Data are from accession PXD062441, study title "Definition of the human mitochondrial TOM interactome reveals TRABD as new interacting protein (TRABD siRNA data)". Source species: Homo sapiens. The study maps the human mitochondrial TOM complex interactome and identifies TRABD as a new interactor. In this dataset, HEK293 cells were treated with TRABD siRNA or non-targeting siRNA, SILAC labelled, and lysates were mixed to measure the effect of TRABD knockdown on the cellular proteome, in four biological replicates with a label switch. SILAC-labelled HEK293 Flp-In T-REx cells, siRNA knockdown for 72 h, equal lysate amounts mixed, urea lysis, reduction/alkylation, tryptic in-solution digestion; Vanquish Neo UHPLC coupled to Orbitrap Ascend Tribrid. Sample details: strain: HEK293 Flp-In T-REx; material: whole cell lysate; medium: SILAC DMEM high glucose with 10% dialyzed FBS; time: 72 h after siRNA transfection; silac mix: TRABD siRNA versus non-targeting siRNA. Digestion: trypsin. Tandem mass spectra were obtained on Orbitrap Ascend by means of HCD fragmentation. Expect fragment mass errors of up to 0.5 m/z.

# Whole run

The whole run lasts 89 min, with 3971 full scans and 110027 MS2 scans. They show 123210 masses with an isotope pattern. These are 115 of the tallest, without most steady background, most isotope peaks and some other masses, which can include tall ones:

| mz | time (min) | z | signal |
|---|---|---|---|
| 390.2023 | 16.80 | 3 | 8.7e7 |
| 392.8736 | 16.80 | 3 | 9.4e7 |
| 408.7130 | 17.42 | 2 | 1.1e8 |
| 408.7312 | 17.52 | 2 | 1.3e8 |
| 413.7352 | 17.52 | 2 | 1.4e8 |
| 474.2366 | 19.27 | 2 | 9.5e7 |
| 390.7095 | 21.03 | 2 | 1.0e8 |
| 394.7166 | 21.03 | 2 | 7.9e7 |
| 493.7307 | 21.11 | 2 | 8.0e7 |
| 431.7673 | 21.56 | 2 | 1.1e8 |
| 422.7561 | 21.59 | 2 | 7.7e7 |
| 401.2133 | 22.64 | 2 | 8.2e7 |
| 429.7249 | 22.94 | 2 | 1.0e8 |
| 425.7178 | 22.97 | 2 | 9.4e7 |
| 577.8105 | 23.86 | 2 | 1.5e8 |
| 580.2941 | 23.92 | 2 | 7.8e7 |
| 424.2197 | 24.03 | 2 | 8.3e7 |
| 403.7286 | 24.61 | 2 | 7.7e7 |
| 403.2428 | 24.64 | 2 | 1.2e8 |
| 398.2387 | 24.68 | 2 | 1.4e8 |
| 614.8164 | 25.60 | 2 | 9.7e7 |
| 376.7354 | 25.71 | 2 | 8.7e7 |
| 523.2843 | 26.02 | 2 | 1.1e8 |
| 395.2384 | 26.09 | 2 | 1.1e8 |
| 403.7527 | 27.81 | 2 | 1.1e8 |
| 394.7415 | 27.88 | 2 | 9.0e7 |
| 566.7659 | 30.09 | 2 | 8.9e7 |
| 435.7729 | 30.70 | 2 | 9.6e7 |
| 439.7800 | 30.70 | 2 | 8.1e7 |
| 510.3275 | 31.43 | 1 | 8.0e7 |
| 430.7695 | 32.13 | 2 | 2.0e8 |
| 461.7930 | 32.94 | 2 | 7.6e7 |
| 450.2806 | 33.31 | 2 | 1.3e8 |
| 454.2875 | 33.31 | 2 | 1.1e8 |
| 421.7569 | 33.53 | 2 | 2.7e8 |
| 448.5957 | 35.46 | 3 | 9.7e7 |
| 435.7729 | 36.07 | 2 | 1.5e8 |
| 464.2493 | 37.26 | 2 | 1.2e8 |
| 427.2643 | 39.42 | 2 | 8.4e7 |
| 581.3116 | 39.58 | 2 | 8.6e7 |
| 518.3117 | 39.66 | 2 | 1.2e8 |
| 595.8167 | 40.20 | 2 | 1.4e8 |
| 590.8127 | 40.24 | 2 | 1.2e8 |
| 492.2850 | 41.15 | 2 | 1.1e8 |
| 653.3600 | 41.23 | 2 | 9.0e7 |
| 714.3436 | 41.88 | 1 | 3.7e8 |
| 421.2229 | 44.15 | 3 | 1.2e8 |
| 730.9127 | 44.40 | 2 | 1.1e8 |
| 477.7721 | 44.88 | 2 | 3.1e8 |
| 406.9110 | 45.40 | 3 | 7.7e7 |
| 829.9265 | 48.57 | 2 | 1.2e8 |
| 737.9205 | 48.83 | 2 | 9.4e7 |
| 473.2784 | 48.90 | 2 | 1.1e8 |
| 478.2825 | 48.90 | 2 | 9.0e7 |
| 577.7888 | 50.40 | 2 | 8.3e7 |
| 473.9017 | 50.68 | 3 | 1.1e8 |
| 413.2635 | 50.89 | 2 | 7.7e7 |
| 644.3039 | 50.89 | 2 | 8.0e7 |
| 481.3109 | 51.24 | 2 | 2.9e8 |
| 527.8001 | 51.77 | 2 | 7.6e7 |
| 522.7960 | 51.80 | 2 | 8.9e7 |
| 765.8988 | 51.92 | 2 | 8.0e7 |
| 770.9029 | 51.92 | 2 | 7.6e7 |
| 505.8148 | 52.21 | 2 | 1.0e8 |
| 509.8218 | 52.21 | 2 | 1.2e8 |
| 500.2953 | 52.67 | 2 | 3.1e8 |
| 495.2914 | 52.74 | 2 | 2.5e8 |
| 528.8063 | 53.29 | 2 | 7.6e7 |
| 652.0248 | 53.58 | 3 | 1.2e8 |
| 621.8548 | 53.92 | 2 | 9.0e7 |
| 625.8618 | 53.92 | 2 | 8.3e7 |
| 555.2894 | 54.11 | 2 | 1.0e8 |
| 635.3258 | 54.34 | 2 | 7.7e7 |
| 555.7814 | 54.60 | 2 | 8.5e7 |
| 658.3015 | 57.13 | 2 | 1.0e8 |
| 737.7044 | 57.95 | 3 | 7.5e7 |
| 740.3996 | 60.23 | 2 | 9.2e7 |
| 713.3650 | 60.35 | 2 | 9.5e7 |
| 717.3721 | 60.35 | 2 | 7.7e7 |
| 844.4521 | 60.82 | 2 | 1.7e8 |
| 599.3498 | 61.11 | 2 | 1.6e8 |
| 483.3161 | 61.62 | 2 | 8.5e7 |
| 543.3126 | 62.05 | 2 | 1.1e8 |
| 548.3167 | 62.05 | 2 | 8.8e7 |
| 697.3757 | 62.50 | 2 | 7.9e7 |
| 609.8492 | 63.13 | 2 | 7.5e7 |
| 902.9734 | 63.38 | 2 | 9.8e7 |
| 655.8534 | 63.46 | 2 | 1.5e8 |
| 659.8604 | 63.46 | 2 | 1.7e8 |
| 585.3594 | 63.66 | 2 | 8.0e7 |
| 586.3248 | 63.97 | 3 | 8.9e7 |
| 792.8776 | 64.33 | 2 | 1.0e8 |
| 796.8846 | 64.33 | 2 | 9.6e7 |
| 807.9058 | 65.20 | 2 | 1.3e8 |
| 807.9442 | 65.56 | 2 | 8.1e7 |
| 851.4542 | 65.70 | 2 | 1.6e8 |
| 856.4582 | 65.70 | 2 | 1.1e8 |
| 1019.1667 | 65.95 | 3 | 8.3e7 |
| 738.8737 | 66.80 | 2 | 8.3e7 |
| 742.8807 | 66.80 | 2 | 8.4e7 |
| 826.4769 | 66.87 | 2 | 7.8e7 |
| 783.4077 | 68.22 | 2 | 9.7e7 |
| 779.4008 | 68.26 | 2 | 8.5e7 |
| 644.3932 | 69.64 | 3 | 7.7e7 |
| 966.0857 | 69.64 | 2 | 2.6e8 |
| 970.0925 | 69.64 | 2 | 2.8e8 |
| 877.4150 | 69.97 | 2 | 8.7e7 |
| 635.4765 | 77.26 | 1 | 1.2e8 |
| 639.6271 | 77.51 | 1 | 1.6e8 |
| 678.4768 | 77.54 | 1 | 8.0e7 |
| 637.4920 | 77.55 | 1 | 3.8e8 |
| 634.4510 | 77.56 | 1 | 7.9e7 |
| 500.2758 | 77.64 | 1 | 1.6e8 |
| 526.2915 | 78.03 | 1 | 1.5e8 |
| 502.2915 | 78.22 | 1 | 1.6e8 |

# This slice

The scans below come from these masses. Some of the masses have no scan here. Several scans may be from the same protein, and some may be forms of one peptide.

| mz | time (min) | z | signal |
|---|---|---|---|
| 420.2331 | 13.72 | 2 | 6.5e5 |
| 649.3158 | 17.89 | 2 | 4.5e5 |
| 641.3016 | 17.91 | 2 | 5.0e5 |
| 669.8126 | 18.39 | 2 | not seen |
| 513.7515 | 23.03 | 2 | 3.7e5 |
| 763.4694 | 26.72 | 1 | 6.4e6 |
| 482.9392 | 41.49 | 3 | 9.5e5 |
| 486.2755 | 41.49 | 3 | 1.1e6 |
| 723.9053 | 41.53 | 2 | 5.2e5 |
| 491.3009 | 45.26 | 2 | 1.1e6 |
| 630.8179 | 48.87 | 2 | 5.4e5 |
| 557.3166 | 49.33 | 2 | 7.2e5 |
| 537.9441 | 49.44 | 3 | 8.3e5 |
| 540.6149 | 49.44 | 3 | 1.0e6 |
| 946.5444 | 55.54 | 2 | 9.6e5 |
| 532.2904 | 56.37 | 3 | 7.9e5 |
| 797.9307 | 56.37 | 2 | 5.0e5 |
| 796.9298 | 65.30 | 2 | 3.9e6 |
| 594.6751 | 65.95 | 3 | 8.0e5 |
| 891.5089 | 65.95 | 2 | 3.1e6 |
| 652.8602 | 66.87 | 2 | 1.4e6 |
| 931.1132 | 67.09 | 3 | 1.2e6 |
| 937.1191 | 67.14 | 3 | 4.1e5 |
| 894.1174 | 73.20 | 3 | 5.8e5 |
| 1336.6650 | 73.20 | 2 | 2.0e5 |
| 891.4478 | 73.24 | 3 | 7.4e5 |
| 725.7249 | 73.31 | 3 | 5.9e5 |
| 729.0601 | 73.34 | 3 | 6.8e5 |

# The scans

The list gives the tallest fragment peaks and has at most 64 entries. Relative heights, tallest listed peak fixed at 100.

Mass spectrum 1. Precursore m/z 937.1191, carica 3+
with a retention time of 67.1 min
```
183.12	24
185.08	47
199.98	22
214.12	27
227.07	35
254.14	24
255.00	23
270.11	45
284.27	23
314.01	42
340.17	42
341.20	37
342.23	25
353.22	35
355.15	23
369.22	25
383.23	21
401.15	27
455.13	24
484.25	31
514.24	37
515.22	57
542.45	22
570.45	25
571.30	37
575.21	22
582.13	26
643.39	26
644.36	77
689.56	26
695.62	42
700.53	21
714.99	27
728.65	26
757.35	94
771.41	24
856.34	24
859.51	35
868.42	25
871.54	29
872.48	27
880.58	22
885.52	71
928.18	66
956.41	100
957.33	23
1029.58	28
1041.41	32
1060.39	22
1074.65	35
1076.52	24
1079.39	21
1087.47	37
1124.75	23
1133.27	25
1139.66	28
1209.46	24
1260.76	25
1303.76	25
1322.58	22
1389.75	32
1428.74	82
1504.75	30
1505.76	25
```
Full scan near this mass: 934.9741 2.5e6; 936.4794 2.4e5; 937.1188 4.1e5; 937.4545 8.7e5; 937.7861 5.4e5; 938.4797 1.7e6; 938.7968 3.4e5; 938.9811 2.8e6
Possible identities: {"SSILLDVK(+8.01)PWDDETDMAQLEAC(+57.02)VR(+10.01)": "99%"}
Peak labels: 185.08: y1; 284.27: y2; 515.22: y4; 644.36: y5; 757.35: y6; 885.52: y7; 956.41: y8; 1087.47: y9; 1041.41: y17(2+); 401.15: b4; 514.24: b5; 689.56: b12(2+); 868.42: y7-NH3; 270.11: b3-H2O; 383.23: b4-H2O; 1074.65: b19-H2O(2+); 1139.66: y19-H2O(2+) or b20-NH3(2+); 957.33: y8 13C

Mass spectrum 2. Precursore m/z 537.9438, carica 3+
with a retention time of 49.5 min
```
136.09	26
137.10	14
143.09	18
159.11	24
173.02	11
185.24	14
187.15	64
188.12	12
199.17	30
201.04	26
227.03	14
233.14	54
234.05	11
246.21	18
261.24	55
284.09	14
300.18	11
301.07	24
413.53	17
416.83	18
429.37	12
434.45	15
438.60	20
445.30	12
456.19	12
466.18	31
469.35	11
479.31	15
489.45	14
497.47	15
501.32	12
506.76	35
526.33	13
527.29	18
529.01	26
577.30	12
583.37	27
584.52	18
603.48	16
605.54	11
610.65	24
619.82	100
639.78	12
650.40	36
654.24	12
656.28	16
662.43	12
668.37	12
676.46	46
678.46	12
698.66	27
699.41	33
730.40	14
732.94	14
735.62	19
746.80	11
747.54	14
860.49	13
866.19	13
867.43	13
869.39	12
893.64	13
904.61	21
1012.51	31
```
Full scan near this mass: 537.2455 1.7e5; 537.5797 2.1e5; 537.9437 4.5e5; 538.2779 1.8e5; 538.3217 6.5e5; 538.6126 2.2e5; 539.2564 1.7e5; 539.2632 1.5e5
Possible identities: {"LFLPEGPC(+57.02)DHTVVK": "99%"}
Peak labels: 246.21: y2; 583.37: y5; 1012.51: y9; 506.76: y9(2+); 619.82: y11(2+); 676.46: y12(2+); 261.24: b2; 233.14: a2

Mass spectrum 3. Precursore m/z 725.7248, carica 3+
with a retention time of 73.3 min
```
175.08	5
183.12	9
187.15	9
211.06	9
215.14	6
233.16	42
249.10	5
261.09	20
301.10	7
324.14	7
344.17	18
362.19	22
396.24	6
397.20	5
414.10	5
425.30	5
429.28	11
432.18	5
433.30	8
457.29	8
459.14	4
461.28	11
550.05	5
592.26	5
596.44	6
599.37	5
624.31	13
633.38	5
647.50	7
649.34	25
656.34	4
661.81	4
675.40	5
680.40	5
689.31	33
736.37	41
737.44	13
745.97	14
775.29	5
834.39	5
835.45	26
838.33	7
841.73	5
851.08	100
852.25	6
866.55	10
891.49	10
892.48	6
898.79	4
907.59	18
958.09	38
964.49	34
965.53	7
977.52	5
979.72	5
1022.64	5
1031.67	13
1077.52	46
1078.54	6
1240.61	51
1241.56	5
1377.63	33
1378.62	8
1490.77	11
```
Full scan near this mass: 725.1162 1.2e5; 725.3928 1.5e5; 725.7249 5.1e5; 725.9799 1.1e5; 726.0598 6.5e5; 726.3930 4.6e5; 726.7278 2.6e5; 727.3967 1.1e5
Possible identities: {"LFTLPLLHYLEVSGC(+57.02)GSLR": "99%"}
Peak labels: 175.08: y1; 432.18: y4; 592.26: y5; 649.34: y6; 736.37: y7; 835.45: y8; 964.49: y9; 1077.52: y10; 1240.61: y11; 1377.63: y12; 689.31: y12(2+); 1490.77: y13; 745.97: y13(2+); 851.08: y15(2+); 958.09: y17(2+); 1031.67: y18(2+); 261.09: b2; 362.19: b3; 550.05: b9(2+); 680.40: y12-H2O(2+); 1022.64: y18-H2O(2+); 344.17: b3-H2O; 457.29: b4-H2O; 233.16: a2; 907.59: y16(2+) or a8; 737.44: y7 13C; 965.53: y9 13C; 1078.54: y10 13C; 1241.56: y11 13C; 1378.62: y12 13C

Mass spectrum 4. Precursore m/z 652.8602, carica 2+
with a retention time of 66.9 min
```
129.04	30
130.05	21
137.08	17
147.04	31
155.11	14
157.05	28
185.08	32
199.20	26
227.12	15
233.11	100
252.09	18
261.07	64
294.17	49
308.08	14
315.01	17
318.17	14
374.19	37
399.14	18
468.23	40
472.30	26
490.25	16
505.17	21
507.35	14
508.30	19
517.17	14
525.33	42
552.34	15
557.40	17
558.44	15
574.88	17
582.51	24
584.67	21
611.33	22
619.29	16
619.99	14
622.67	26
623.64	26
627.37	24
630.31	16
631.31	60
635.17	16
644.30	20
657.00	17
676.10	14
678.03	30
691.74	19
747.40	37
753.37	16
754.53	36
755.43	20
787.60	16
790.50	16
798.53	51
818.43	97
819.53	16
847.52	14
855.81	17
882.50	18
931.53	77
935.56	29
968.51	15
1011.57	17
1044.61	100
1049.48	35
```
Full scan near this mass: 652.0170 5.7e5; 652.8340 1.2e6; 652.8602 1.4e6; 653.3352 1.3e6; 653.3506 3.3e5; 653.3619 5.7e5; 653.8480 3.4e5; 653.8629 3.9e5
Possible identities: {"FILLAC(+57.02)DGLFK(+8.01)": "99%"}
Peak labels: 155.11: y1; 472.30: y4; 294.17: y5(2+); 747.40: y6; 818.43: y7; 931.53: y8; 1044.61: y9; 261.07: b2; 137.08: y1-H2O; 233.11: a2; 374.19: b3 or y6(2+); 819.53: y7 13C

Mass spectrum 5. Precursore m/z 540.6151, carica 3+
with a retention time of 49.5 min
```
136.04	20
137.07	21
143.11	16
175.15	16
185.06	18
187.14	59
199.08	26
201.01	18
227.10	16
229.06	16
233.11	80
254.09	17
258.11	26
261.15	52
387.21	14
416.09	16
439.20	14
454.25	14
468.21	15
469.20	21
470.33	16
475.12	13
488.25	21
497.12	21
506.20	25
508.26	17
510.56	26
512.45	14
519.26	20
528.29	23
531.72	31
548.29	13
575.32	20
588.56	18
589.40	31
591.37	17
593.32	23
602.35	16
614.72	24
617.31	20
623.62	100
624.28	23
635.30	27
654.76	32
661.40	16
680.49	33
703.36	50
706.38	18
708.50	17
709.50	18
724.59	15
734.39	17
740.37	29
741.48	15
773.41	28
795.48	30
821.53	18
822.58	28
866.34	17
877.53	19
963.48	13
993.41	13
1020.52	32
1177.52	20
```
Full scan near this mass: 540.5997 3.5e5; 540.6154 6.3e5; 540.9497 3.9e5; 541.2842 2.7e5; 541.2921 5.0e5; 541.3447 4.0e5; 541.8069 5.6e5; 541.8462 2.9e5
Relative to scan 2, this peptide measures about 8.01 Da heavier. The peaks in common include that scan's b2. Moved by the same mass, divided by the ion's charge: that scan's y2 to 254.09, y5 to 591.37, y9 to 1020.52, y11(2+) to 623.62, y12(2+) to 680.49.
Possible identities: {"LFLPEGPC(+57.02)DHTVVK(+8.01)": "99%"}
Peak labels: 254.09: y2; 454.25: y4; 591.37: y5; 706.38: y6; 866.34: y7; 963.48: y8; 1020.52: y9; 575.32: y10(2+); 623.62: y11(2+); 680.49: y12(2+); 261.15: b2; 137.07: y1-H2O; 724.59: b13-H2O(2+); 233.11: a2

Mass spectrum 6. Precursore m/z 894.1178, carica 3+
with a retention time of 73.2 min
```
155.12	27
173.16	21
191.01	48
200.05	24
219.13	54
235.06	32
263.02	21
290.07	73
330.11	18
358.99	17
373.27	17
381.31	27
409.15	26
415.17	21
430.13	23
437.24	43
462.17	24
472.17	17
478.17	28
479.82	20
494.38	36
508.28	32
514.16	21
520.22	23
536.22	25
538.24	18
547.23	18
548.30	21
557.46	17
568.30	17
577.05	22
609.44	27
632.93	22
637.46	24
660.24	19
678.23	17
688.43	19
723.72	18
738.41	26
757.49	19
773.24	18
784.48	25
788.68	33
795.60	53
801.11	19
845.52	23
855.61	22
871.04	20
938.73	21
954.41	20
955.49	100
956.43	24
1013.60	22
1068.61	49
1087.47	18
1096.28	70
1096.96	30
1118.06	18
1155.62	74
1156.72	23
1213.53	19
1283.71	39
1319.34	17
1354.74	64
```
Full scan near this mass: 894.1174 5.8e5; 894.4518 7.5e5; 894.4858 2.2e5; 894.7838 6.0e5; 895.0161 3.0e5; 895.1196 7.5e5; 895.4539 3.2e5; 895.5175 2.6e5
Possible identities: {"AFAFVTFADDQIAQSLC(+57.02)GEDLIIK(+8.01)": "99%"}
Peak labels: 155.12: y1; 381.31: y3; 494.38: y4; 609.44: y5; 738.41: y6; 795.60: y7; 955.49: y8; 1068.61: y9; 1155.62: y10; 1283.71: y11; 1354.74: y12; 678.23: y12(2+); 219.13: b2; 290.07: b3; 437.24: b4; 536.22: b5; 637.46: b6; 784.48: b7; 1213.53: b11; 1013.60: y18-H2O(2+); 508.28: a5; 191.01: a2 or y3(2+); 956.43: y8 13C; 1156.72: y10 13C

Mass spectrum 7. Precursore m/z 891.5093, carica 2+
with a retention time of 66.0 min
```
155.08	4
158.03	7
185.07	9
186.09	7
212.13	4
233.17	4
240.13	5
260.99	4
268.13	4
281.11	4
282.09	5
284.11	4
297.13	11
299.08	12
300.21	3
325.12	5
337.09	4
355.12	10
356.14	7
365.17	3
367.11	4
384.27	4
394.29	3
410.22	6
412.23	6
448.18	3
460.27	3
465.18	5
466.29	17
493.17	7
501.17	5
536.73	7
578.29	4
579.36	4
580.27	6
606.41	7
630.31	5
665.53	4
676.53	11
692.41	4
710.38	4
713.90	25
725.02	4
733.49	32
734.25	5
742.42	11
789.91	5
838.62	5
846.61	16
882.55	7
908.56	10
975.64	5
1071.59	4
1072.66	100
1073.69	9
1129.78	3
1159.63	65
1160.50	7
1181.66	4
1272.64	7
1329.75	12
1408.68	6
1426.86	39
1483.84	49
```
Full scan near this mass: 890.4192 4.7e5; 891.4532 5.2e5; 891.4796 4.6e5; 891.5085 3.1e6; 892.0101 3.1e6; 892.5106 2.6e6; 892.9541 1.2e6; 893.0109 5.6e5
Possible identities: {"NALGPGLSPELGPLPALR(+10.01)": "99%"}
Peak labels: 185.07: y1; 466.29: y4; 579.36: y5; 676.53: y6; 733.49: y7; 846.61: y8; 975.64: y9; 1072.66: y10; 1159.63: y11; 1329.75: y13; 665.53: y13(2+); 1426.86: y14; 713.90: y14(2+); 1483.84: y15; 742.42: y15(2+); 186.09: b2; 299.08: b3; 356.14: b4; 710.38: b8; 282.09: b3-NH3; 493.17: b6-NH3; 606.41: b7-NH3; 692.41: b8-H2O; 158.03: a2; 908.56: a10; 882.55: parent-H2O(2+); 1073.69: y10 13C; 1160.50: y11 13C

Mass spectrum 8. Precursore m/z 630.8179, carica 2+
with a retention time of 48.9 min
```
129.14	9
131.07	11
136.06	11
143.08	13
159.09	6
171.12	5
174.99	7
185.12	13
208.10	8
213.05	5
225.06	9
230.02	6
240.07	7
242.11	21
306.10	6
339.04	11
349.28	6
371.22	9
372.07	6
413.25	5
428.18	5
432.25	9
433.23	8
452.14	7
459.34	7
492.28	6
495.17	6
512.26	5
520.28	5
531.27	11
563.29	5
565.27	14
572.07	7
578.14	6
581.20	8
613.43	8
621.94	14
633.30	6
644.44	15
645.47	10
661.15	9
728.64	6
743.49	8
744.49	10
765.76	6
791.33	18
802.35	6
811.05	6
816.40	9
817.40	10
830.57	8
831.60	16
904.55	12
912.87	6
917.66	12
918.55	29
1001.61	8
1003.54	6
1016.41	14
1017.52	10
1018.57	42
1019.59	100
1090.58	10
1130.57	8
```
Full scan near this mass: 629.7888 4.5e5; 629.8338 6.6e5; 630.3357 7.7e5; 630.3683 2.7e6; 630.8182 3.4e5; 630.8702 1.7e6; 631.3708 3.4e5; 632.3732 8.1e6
Possible identities: {"VASVLGTMEMGR(+10.01)": "99%"}
Peak labels: 185.12: y1; 242.11: y2; 633.30: y5; 791.33: y7; 904.55: y8; 1003.54: y9; 1090.58: y10; 171.12: b2; 1019.59: b10; 225.06: y2-NH3; 240.07: b3-H2O; 143.08: a2; 230.02: a3; 621.94: parent-H2O(2+)

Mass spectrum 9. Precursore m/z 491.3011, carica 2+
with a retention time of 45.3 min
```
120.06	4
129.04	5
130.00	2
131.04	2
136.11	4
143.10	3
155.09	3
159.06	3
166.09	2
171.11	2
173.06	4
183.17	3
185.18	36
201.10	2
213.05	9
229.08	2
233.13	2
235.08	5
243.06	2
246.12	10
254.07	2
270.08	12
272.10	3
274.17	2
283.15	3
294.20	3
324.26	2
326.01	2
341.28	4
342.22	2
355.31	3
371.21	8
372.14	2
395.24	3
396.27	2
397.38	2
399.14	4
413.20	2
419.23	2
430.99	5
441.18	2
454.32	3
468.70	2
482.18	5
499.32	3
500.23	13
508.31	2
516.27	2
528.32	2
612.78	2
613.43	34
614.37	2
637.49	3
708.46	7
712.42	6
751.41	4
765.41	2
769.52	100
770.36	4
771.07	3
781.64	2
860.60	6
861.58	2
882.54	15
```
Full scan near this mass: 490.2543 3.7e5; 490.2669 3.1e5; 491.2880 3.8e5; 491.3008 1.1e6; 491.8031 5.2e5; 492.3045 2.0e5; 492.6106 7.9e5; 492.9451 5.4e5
Possible identities: {"VLGVLEVSR(+10.01)": "99%"}
Peak labels: 272.10: y2; 371.21: y3; 500.23: y4; 613.43: y5; 712.42: y6; 769.52: y7; 882.54: y8; 213.05: b2; 270.08: b3; 254.07: y2-H2O; 751.41: y7-H2O; 185.18: y1 or a2; 372.14: y3 13C; 614.37: y5 13C; 770.36: y7 13C

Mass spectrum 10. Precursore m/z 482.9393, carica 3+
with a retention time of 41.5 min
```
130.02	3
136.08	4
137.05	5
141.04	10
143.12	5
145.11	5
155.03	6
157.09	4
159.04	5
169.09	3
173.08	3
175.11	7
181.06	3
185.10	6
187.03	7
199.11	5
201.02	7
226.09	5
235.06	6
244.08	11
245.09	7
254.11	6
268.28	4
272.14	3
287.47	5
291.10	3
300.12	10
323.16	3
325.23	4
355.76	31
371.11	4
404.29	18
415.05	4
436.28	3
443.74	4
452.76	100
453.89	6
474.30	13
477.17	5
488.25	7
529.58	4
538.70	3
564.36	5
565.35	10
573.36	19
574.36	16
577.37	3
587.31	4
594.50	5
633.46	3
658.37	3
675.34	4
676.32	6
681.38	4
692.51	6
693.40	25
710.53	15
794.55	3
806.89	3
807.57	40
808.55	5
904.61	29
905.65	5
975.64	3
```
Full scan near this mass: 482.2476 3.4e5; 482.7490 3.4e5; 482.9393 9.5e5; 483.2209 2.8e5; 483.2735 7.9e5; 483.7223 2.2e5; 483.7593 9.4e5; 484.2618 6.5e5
Possible identities: {"ADLATAPPHVTVVR": "99%"}
Peak labels: 175.11: y1; 474.30: y4; 573.36: y5; 710.53: y6; 355.76: y6(2+); 807.57: y7; 404.29: y7(2+); 904.61: y8; 452.76: y8(2+); 975.64: y9; 488.25: y9(2+); 187.03: b2; 300.12: b3; 371.11: b4; 587.31: b12(2+); 157.09: y1-H2O; 693.40: y6-NH3; 565.35: y11-H2O(2+); 169.09: b2-H2O; 159.04: a2; 808.55: y7 13C; 905.65: y8 13C

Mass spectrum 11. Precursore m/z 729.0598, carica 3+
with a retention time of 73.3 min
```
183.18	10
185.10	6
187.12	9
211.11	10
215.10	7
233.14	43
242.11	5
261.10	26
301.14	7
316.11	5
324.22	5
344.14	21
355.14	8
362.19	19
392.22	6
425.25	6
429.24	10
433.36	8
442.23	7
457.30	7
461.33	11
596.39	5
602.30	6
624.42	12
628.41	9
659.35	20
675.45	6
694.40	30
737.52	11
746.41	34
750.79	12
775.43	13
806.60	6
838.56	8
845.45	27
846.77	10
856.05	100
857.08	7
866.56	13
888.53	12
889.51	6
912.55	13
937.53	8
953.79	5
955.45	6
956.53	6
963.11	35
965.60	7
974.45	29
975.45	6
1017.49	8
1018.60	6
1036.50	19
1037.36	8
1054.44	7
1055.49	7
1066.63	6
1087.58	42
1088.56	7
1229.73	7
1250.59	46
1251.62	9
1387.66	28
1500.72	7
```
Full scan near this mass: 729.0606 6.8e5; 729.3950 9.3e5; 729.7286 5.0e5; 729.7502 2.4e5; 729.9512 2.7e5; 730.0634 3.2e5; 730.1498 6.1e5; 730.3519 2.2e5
Relative to scan 3, the neutral mass is about 10.01 Da heavier. Shared peaks include that scan's b2 and b3. Shifted by that mass: scan 3's y1 to 185.10, y4 to 442.23, y5 to 602.30, y6 to 659.35, y7 to 746.41.
Possible identities: {"LFTLPLLHYLEVSGC(+57.02)GSLR(+10.01)": "99%"}
Peak labels: 185.10: y1; 442.23: y4; 602.30: y5; 659.35: y6; 746.41: y7; 845.45: y8; 974.45: y9; 1087.58: y10; 1250.59: y11; 1387.66: y12; 694.40: y12(2+); 1500.72: y13; 750.79: y13(2+); 856.05: y15(2+); 912.55: y16(2+); 963.11: y17(2+); 1036.50: y18(2+); 261.10: b2; 362.19: b3; 425.25: y4-NH3; 956.53: y9-H2O; 344.14: b3-H2O; 457.30: b4-H2O; 233.14: a2; 975.45: y9 13C; 1088.56: y10 13C; 1251.62: y11 13C

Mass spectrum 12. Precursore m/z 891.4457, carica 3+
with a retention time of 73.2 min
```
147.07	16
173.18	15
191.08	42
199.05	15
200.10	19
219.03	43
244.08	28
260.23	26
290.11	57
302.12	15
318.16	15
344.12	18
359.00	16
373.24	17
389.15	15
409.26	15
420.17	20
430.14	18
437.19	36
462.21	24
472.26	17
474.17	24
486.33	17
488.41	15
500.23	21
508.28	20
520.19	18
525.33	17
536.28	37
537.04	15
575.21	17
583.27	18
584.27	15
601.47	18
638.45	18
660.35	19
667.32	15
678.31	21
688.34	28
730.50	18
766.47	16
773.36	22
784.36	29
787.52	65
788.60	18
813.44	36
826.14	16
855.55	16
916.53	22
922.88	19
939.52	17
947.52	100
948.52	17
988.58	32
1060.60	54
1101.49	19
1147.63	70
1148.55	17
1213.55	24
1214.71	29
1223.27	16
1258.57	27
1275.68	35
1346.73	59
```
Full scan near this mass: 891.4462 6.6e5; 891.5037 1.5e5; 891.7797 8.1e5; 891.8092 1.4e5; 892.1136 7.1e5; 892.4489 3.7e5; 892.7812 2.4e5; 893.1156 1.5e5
Against scan 6, this peptide measures about 8.02 Da lighter. Shared peaks include that scan's b2, b3, b4, b5, b7 and b11. Moved by the same mass: that scan's y1 to 147.07, y3 to 373.24, y4 to 486.33, y5 to 601.47, y6 to 730.50.
Possible identities: {"AFAFVTFADDQIAQSLC(+57.02)GEDLIIK": "99%"}
Peak labels: 147.07: y1; 260.23: y2; 373.24: y3; 486.33: y4; 601.47: y5; 730.50: y6; 787.52: y7; 947.52: y8; 1060.60: y9; 1147.63: y10; 1275.68: y11; 638.45: y11(2+); 1346.73: y12; 219.03: b2; 290.11: b3; 437.19: b4; 536.28: b5; 784.36: b7; 855.55: b8; 1213.55: b11; 766.47: b7-H2O; 191.08: a2; 409.26: a4; 508.28: a5; 788.60: y7 13C; 948.52: y8 13C; 1148.55: y10 13C

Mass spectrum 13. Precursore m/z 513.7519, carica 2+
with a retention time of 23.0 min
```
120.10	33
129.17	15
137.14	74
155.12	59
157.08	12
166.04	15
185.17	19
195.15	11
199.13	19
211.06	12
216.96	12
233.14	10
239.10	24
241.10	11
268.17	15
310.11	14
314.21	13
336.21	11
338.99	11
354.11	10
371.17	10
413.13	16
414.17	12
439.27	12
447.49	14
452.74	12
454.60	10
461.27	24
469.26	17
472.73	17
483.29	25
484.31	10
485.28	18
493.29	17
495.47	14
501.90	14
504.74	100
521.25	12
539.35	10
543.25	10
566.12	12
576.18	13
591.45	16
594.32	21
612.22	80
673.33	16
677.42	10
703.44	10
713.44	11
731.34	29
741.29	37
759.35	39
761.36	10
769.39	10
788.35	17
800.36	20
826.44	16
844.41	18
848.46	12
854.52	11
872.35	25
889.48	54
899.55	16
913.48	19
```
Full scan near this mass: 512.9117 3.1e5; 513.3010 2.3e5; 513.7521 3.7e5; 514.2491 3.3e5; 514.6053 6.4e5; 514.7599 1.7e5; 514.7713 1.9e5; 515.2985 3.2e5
Possible identities: {"HTDEEFLK(+8.01)": "99%"}
Peak labels: 155.12: y1; 268.17: y2; 673.33: y5; 788.35: y6; 889.48: y7; 239.10: b2; 354.11: b3; 612.22: b5; 759.35: b6; 872.35: b7; 137.14: y1-H2O; 336.21: b3-H2O; 741.29: b6-H2O; 211.06: a2; 504.74: parent-H2O(2+); 120.10: immonium F

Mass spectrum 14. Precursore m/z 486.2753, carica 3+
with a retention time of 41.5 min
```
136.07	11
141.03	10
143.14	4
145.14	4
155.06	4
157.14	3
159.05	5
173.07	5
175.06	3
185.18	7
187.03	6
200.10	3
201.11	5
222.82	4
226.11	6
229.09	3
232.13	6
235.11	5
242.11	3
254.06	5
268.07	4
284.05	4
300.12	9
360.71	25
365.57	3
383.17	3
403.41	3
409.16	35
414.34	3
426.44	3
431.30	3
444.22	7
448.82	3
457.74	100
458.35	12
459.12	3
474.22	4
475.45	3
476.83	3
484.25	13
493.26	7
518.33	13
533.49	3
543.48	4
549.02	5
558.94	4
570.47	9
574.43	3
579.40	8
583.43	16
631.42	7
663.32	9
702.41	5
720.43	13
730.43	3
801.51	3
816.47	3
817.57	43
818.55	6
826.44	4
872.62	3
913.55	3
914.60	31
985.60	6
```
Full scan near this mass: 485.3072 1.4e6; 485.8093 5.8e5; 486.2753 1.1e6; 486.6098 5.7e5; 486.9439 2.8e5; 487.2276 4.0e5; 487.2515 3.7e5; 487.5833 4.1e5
Against scan 10, the neutral mass is about 10.01 Da heavier. Shared peaks include scan 10's b2 and b3. Shifted by that mass: scan 10's y1 to 185.18, y4 to 484.25, y5 to 583.43, y6 to 720.43, y7 to 817.57.
Possible identities: {"ADLATAPPHVTVVR(+10.01)": "99%"}
Peak labels: 185.18: y1; 484.25: y4; 583.43: y5; 720.43: y6; 817.57: y7; 409.16: y7(2+); 914.60: y8; 457.74: y8(2+); 985.60: y9; 579.40: y11(2+); 187.03: b2; 300.12: b3; 702.41: y6-H2O; 570.47: y11-H2O(2+); 159.05: a2; 818.55: y7 13C

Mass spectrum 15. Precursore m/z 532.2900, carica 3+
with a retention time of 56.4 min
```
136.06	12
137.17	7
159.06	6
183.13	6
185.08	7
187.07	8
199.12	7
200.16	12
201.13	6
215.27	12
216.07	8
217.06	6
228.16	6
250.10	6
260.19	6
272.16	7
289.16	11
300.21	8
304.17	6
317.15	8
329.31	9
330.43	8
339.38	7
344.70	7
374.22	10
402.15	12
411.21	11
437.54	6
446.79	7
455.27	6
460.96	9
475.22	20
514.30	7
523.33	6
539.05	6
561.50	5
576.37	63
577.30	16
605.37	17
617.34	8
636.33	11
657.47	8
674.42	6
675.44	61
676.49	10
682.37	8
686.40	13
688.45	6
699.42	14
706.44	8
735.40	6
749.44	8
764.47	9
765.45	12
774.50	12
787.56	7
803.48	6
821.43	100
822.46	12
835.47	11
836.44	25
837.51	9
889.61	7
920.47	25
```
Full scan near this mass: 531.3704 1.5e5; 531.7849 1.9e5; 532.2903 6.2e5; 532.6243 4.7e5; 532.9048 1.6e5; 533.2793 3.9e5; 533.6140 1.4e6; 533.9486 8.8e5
Possible identities: {"FRGPFTDVVTTNLK": "99%"}
Peak labels: 260.19: y2; 374.22: y3; 475.22: y4; 576.37: y5; 675.44: y6; 774.50: y7; 889.61: y8; 304.17: b2; 605.37: b5; 706.44: b6; 821.43: b7; 411.21: b7(2+); 920.47: b8; 460.96: b8(2+); 657.47: y6-H2O; 688.45: b6-H2O; 577.30: y5 13C; 676.49: y6 13C; 822.46: b7 13C

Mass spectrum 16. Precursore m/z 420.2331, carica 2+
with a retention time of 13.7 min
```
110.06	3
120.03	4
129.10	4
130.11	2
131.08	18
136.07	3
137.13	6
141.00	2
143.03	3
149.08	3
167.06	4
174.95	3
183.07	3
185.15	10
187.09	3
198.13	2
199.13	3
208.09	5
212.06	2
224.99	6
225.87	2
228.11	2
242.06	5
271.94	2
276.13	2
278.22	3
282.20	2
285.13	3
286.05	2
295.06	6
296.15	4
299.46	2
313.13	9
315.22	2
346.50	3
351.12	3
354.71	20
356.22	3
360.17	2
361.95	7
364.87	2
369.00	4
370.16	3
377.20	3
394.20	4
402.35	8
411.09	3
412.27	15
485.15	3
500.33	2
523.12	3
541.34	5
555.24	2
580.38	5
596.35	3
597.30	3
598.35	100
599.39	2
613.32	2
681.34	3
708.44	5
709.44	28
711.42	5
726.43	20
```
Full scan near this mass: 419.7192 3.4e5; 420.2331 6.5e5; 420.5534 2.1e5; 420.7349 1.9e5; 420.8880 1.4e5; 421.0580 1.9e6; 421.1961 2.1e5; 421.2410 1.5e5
Possible identities: {"LQGEVQR(+10.01)": "99%"}
Peak labels: 185.15: y1; 313.13: y2; 412.27: y3; 541.34: y4; 598.35: y5; 726.43: y6; 580.38: y5-H2O; 708.44: y6-H2O; 709.44: y6-NH3; 354.71: y6-H2O(2+); 282.20: b3-NH3; 599.39: y5 13C

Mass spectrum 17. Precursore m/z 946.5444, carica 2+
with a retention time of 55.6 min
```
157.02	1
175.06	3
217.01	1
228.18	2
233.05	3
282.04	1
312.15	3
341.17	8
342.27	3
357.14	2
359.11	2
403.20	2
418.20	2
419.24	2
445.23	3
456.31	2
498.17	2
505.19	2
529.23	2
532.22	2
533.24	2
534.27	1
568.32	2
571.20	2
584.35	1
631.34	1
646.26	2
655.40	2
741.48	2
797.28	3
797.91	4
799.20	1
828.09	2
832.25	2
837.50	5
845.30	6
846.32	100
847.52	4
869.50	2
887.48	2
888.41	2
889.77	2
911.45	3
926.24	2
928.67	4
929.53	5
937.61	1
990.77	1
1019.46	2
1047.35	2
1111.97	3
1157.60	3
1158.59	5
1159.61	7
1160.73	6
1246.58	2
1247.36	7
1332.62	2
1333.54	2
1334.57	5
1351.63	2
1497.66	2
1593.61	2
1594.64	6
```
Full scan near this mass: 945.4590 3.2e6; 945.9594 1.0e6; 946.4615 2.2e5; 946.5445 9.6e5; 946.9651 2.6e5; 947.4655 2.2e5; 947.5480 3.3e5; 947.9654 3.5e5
Possible identities: unassigned

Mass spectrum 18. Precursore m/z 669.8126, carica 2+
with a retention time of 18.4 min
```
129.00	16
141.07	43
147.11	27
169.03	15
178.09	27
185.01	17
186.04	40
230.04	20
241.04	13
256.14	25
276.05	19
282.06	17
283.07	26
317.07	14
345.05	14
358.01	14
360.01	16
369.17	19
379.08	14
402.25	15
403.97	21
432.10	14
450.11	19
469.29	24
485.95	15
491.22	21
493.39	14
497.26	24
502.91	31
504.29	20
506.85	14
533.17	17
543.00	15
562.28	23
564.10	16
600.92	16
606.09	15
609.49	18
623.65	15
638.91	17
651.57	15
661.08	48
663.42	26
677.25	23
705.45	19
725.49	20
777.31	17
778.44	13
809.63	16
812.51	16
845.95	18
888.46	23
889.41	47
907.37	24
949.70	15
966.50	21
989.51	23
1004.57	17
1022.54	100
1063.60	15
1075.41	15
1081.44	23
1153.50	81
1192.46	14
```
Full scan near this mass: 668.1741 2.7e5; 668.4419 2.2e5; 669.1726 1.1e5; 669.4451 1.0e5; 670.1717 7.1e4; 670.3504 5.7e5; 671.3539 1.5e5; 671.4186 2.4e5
Possible identities: {"(+57.02)-KMDETDASSAVK": "80%", "K(+57.02)MDETDASSAVK": "5%"}
These differ only in where the modification sits.
Peak labels (top candidate): 147.11: y1; 491.22: y5; 562.28: y6; 677.25: y7; 907.37: y9; 1022.54: y10; 1153.50: y11; 186.04: b1; 317.07: b2; 432.10: b3; 777.31: b6; 1192.46: b11; 129.00: y1-H2O; 889.41: y9-H2O; 1075.41: b10-H2O; 533.17: a4; 502.91: y10-H2O(2+) or b9-H2O(2+); 661.08: parent-H2O(2+)

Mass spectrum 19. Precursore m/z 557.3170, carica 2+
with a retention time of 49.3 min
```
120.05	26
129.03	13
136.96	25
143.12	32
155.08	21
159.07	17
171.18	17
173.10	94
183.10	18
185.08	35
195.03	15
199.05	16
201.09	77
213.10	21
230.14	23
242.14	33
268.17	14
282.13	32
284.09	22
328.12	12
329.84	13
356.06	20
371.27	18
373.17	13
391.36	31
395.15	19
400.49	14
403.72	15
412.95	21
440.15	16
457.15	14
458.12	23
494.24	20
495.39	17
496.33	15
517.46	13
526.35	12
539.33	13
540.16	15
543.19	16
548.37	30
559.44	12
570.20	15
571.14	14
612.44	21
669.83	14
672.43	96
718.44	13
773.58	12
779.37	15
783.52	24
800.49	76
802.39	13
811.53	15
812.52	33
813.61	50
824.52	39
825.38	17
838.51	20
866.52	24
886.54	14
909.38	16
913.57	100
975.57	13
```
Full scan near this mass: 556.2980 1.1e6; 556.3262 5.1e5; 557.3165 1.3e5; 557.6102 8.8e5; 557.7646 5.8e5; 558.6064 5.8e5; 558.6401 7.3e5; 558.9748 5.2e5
Possible identities: {"TVLQNYLPR(+10.01)": "99%"}
Peak labels: 185.08: y1; 282.13: y2; 395.15: y3; 672.43: y5; 800.49: y6; 913.57: y7; 201.09: b2; 183.10: b2-H2O; 539.33: b5-NH3; 173.10: a2; 548.37: parent-H2O(2+)

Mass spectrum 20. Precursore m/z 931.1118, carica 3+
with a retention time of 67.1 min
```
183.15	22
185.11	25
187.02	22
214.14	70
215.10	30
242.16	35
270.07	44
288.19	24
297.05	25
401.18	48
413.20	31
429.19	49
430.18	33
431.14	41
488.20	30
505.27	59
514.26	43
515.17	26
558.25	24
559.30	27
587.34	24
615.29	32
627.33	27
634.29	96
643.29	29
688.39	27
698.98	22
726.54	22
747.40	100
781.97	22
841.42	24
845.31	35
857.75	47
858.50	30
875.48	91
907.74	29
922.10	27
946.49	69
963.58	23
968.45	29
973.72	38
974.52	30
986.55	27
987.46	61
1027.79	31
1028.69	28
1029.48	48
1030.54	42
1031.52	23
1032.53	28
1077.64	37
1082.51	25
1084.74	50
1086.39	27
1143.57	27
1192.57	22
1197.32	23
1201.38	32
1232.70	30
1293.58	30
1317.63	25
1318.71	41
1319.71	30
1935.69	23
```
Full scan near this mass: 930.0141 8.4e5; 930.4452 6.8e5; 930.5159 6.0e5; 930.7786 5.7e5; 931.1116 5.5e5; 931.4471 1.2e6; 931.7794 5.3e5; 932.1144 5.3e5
Relative to scan 1, the neutral mass is about 18.02 Da lighter. The peaks in common include scan 1's b4 and b5. Shifted by that mass, divided by the ion's charge: that scan's y17(2+) to 1032.53.
Possible identities: {"SSILLDVKPWDDETDMAQLEAC(+57.02)VR": "99%"}
Peak labels: 505.27: y4; 634.29: y5; 747.40: y6; 875.48: y7; 946.49: y8; 1077.64: y9; 1192.57: y10; 1293.58: y11; 1935.69: y16; 968.45: y16(2+); 1032.53: y17(2+); 288.19: b3; 401.18: b4; 514.26: b5; 857.75: b15(2+); 488.20: y4-NH3

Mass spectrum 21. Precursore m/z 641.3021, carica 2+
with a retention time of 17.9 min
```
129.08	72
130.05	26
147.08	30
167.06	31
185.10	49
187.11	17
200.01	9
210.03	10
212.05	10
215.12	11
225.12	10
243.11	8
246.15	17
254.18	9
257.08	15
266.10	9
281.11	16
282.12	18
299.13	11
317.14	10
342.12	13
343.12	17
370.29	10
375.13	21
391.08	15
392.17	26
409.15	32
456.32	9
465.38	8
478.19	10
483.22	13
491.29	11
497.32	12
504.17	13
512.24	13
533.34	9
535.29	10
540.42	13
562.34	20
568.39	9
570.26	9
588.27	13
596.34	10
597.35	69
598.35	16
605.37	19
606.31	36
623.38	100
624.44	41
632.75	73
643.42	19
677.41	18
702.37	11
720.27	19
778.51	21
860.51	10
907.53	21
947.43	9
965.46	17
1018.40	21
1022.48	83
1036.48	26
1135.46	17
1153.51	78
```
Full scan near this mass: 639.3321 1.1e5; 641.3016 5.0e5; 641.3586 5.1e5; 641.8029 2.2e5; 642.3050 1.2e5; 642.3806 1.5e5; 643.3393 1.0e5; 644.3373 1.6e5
Possible identities: {"KMDETDASSAVK": "99%"}
Peak labels: 147.08: y1; 246.15: y2; 317.14: y3; 491.29: y5; 562.34: y6; 677.41: y7; 778.51: y8; 907.53: y9; 1022.48: y10; 1153.51: y11; 375.13: b3; 504.17: b4; 605.37: b5; 720.27: b6; 965.46: b9; 1036.48: b10; 1135.46: b11; 129.08: y1-H2O; 299.13: y3-H2O; 243.11: b2-NH3; 588.27: b5-NH3; 702.37: b6-H2O; 947.43: b9-H2O; 1018.40: b10-H2O; 568.39: b11(2+) or y11-H2O(2+); 632.75: parent-H2O(2+)

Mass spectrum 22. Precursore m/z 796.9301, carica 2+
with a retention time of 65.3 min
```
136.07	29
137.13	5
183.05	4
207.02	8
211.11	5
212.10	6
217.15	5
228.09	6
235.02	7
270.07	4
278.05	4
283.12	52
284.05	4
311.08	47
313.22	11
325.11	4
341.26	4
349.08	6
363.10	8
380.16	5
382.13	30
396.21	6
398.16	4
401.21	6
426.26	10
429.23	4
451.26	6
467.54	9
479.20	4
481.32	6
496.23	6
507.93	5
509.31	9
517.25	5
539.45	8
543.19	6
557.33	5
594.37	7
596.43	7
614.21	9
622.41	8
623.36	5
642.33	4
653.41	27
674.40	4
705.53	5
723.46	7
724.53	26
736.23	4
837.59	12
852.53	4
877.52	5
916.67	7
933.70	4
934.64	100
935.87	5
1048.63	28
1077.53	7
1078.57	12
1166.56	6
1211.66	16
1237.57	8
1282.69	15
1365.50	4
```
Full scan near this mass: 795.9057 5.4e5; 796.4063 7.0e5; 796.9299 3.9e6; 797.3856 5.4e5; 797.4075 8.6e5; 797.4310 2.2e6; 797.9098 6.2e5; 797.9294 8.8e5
Possible identities: {"FYAYNPLAGGLLTGK(+8.01)": "99%"}
Peak labels: 212.10: y2; 313.22: y3; 426.26: y4; 539.45: y5; 596.43: y6; 653.41: y7; 724.53: y8; 837.59: y9; 934.64: y10; 1048.63: y11; 1211.66: y12; 1282.69: y13; 723.46: y14(2+); 311.08: b2; 382.13: b3; 916.67: y10-H2O; 642.33: b5-NH3; 852.53: b7-NH3; 283.12: a2; 517.25: a4; 136.07: immonium Y

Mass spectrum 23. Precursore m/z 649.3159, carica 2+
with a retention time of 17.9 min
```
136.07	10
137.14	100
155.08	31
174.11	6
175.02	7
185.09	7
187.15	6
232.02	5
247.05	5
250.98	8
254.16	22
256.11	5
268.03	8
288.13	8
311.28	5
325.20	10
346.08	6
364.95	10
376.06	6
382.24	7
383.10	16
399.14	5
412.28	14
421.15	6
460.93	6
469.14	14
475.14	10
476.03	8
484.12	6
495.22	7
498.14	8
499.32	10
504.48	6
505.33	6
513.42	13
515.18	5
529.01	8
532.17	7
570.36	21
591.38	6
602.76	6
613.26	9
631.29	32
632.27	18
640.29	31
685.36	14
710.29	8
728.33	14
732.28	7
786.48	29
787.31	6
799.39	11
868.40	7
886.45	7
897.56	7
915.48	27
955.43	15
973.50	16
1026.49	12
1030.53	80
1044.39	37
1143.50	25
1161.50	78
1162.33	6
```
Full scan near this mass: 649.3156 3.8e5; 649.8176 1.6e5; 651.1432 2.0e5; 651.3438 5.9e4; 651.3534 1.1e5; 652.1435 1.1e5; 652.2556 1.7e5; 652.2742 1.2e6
Possible identities: {"K(+8.01)MDETDASSAVK(+8.01)": "99%"}
Peak labels: 155.08: y1; 254.16: y2; 325.20: y3; 412.28: y4; 499.32: y5; 570.36: y6; 685.36: y7; 786.48: y8; 915.48: y9; 1030.53: y10; 1161.50: y11; 268.03: b2; 383.10: b3; 613.26: b5; 728.33: b6; 799.39: b7; 886.45: b8; 973.50: b9; 1044.39: b10; 1143.50: b11; 137.14: y1-H2O; 897.56: y9-H2O; 495.22: b4-NH3; 710.29: b6-H2O; 868.40: b8-H2O; 955.43: b9-H2O; 1026.49: b10-H2O; 640.29: parent-H2O(2+); 787.31: y8 13C; 1162.33: y11 13C

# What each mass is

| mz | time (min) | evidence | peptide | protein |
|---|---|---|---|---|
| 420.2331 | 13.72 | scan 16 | LQGEVQR(+10.01) | VAPB |
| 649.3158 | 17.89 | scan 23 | K(+8.01)MDETDASSAVK(+8.01) | TARDBP |
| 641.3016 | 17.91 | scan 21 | KMDETDASSAVK | TARDBP |
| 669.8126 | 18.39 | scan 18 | (+57.02)-KMDETDASSAVK (site uncertain) | TARDBP |
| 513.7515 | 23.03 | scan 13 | HTDEEFLK(+8.01) | ILKAP |
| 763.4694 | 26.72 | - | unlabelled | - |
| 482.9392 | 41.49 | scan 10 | ADLATAPPHVTVVR | LRRC47 |
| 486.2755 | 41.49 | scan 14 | ADLATAPPHVTVVR(+10.01) | LRRC47 |
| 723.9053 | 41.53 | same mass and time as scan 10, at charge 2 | ADLATAPPHVTVVR | LRRC47 |
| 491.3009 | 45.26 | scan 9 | VLGVLEVSR(+10.01) | ILKAP |
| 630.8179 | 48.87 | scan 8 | VASVLGTMEMGR(+10.01) | AKR7A2 |
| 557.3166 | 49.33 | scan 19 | TVLQNYLPR(+10.01) | HACL1 |
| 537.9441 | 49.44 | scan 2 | LFLPEGPC(+57.02)DHTVVK | SKIC2 |
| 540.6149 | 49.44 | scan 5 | LFLPEGPC(+57.02)DHTVVK(+8.01) | SKIC2 |
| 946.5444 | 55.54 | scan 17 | unlabelled | - |
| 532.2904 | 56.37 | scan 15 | FRGPFTDVVTTNLK | VAPB |
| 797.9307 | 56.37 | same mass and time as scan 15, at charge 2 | FRGPFTDVVTTNLK | VAPB |
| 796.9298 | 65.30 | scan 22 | FYAYNPLAGGLLTGK(+8.01) | AKR7A2 (or a close relative) |
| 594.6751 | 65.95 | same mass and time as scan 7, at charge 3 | NALGPGLSPELGPLPALR(+10.01) | LRRC47 |
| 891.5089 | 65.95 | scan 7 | NALGPGLSPELGPLPALR(+10.01) | LRRC47 |
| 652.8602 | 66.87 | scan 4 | FILLAC(+57.02)DGLFK(+8.01) | ILKAP |
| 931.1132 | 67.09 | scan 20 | SSILLDVKPWDDETDMAQLEAC(+57.02)VR | EEF1D |
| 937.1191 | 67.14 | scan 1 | SSILLDVK(+8.01)PWDDETDMAQLEAC(+57.02)VR(+10.01) | EEF1D |
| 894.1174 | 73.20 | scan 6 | AFAFVTFADDQIAQSLC(+57.02)GEDLIIK(+8.01) | TARDBP |
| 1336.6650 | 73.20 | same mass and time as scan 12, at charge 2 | AFAFVTFADDQIAQSLC(+57.02)GEDLIIK | TARDBP |
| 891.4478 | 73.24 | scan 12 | AFAFVTFADDQIAQSLC(+57.02)GEDLIIK | TARDBP |
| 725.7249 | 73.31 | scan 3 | LFTLPLLHYLEVSGC(+57.02)GSLR | LRRC47 |
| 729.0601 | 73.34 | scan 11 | LFTLPLLHYLEVSGC(+57.02)GSLR(+10.01) | LRRC47 |

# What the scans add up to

- Scans 3, 7, 10, 11 and 14: 3 peptides of Leucine-rich repeat-containing protein 47 (LRRC47, Q8N1G4). These scans cover residues 46-64, 85-102 and 570-583 of its 583 residues.
- Scans 4, 9 and 13: 3 peptides of Integrin-linked kinase-associated serine/threonine phosphatase 2C (ILKAP, Q9H0C8). These scans cover residues 197-204, 283-291 and 320-330 of its 392 residues.
- Scans 6, 12, 18, 21 and 23: 2 peptides of TAR DNA-binding protein 43 (TARDBP, Q13148). These scans cover residues 84-95 and 228-251 of its 414 residues.
- Scans 8 and 22: 2 peptides of Aflatoxin B1 aldehyde reductase member 2 (AKR7A2, O43488). These scans cover residues 38-49 and 222-236 of its 359 residues. 1 of the peptides could also come from a close relative.
- Scans 15 and 16: 2 peptides of Vesicle-associated membrane protein-associated protein B/C (VAPB, O95292). These scans cover residues 18-31 and 176-182 of its 243 residues.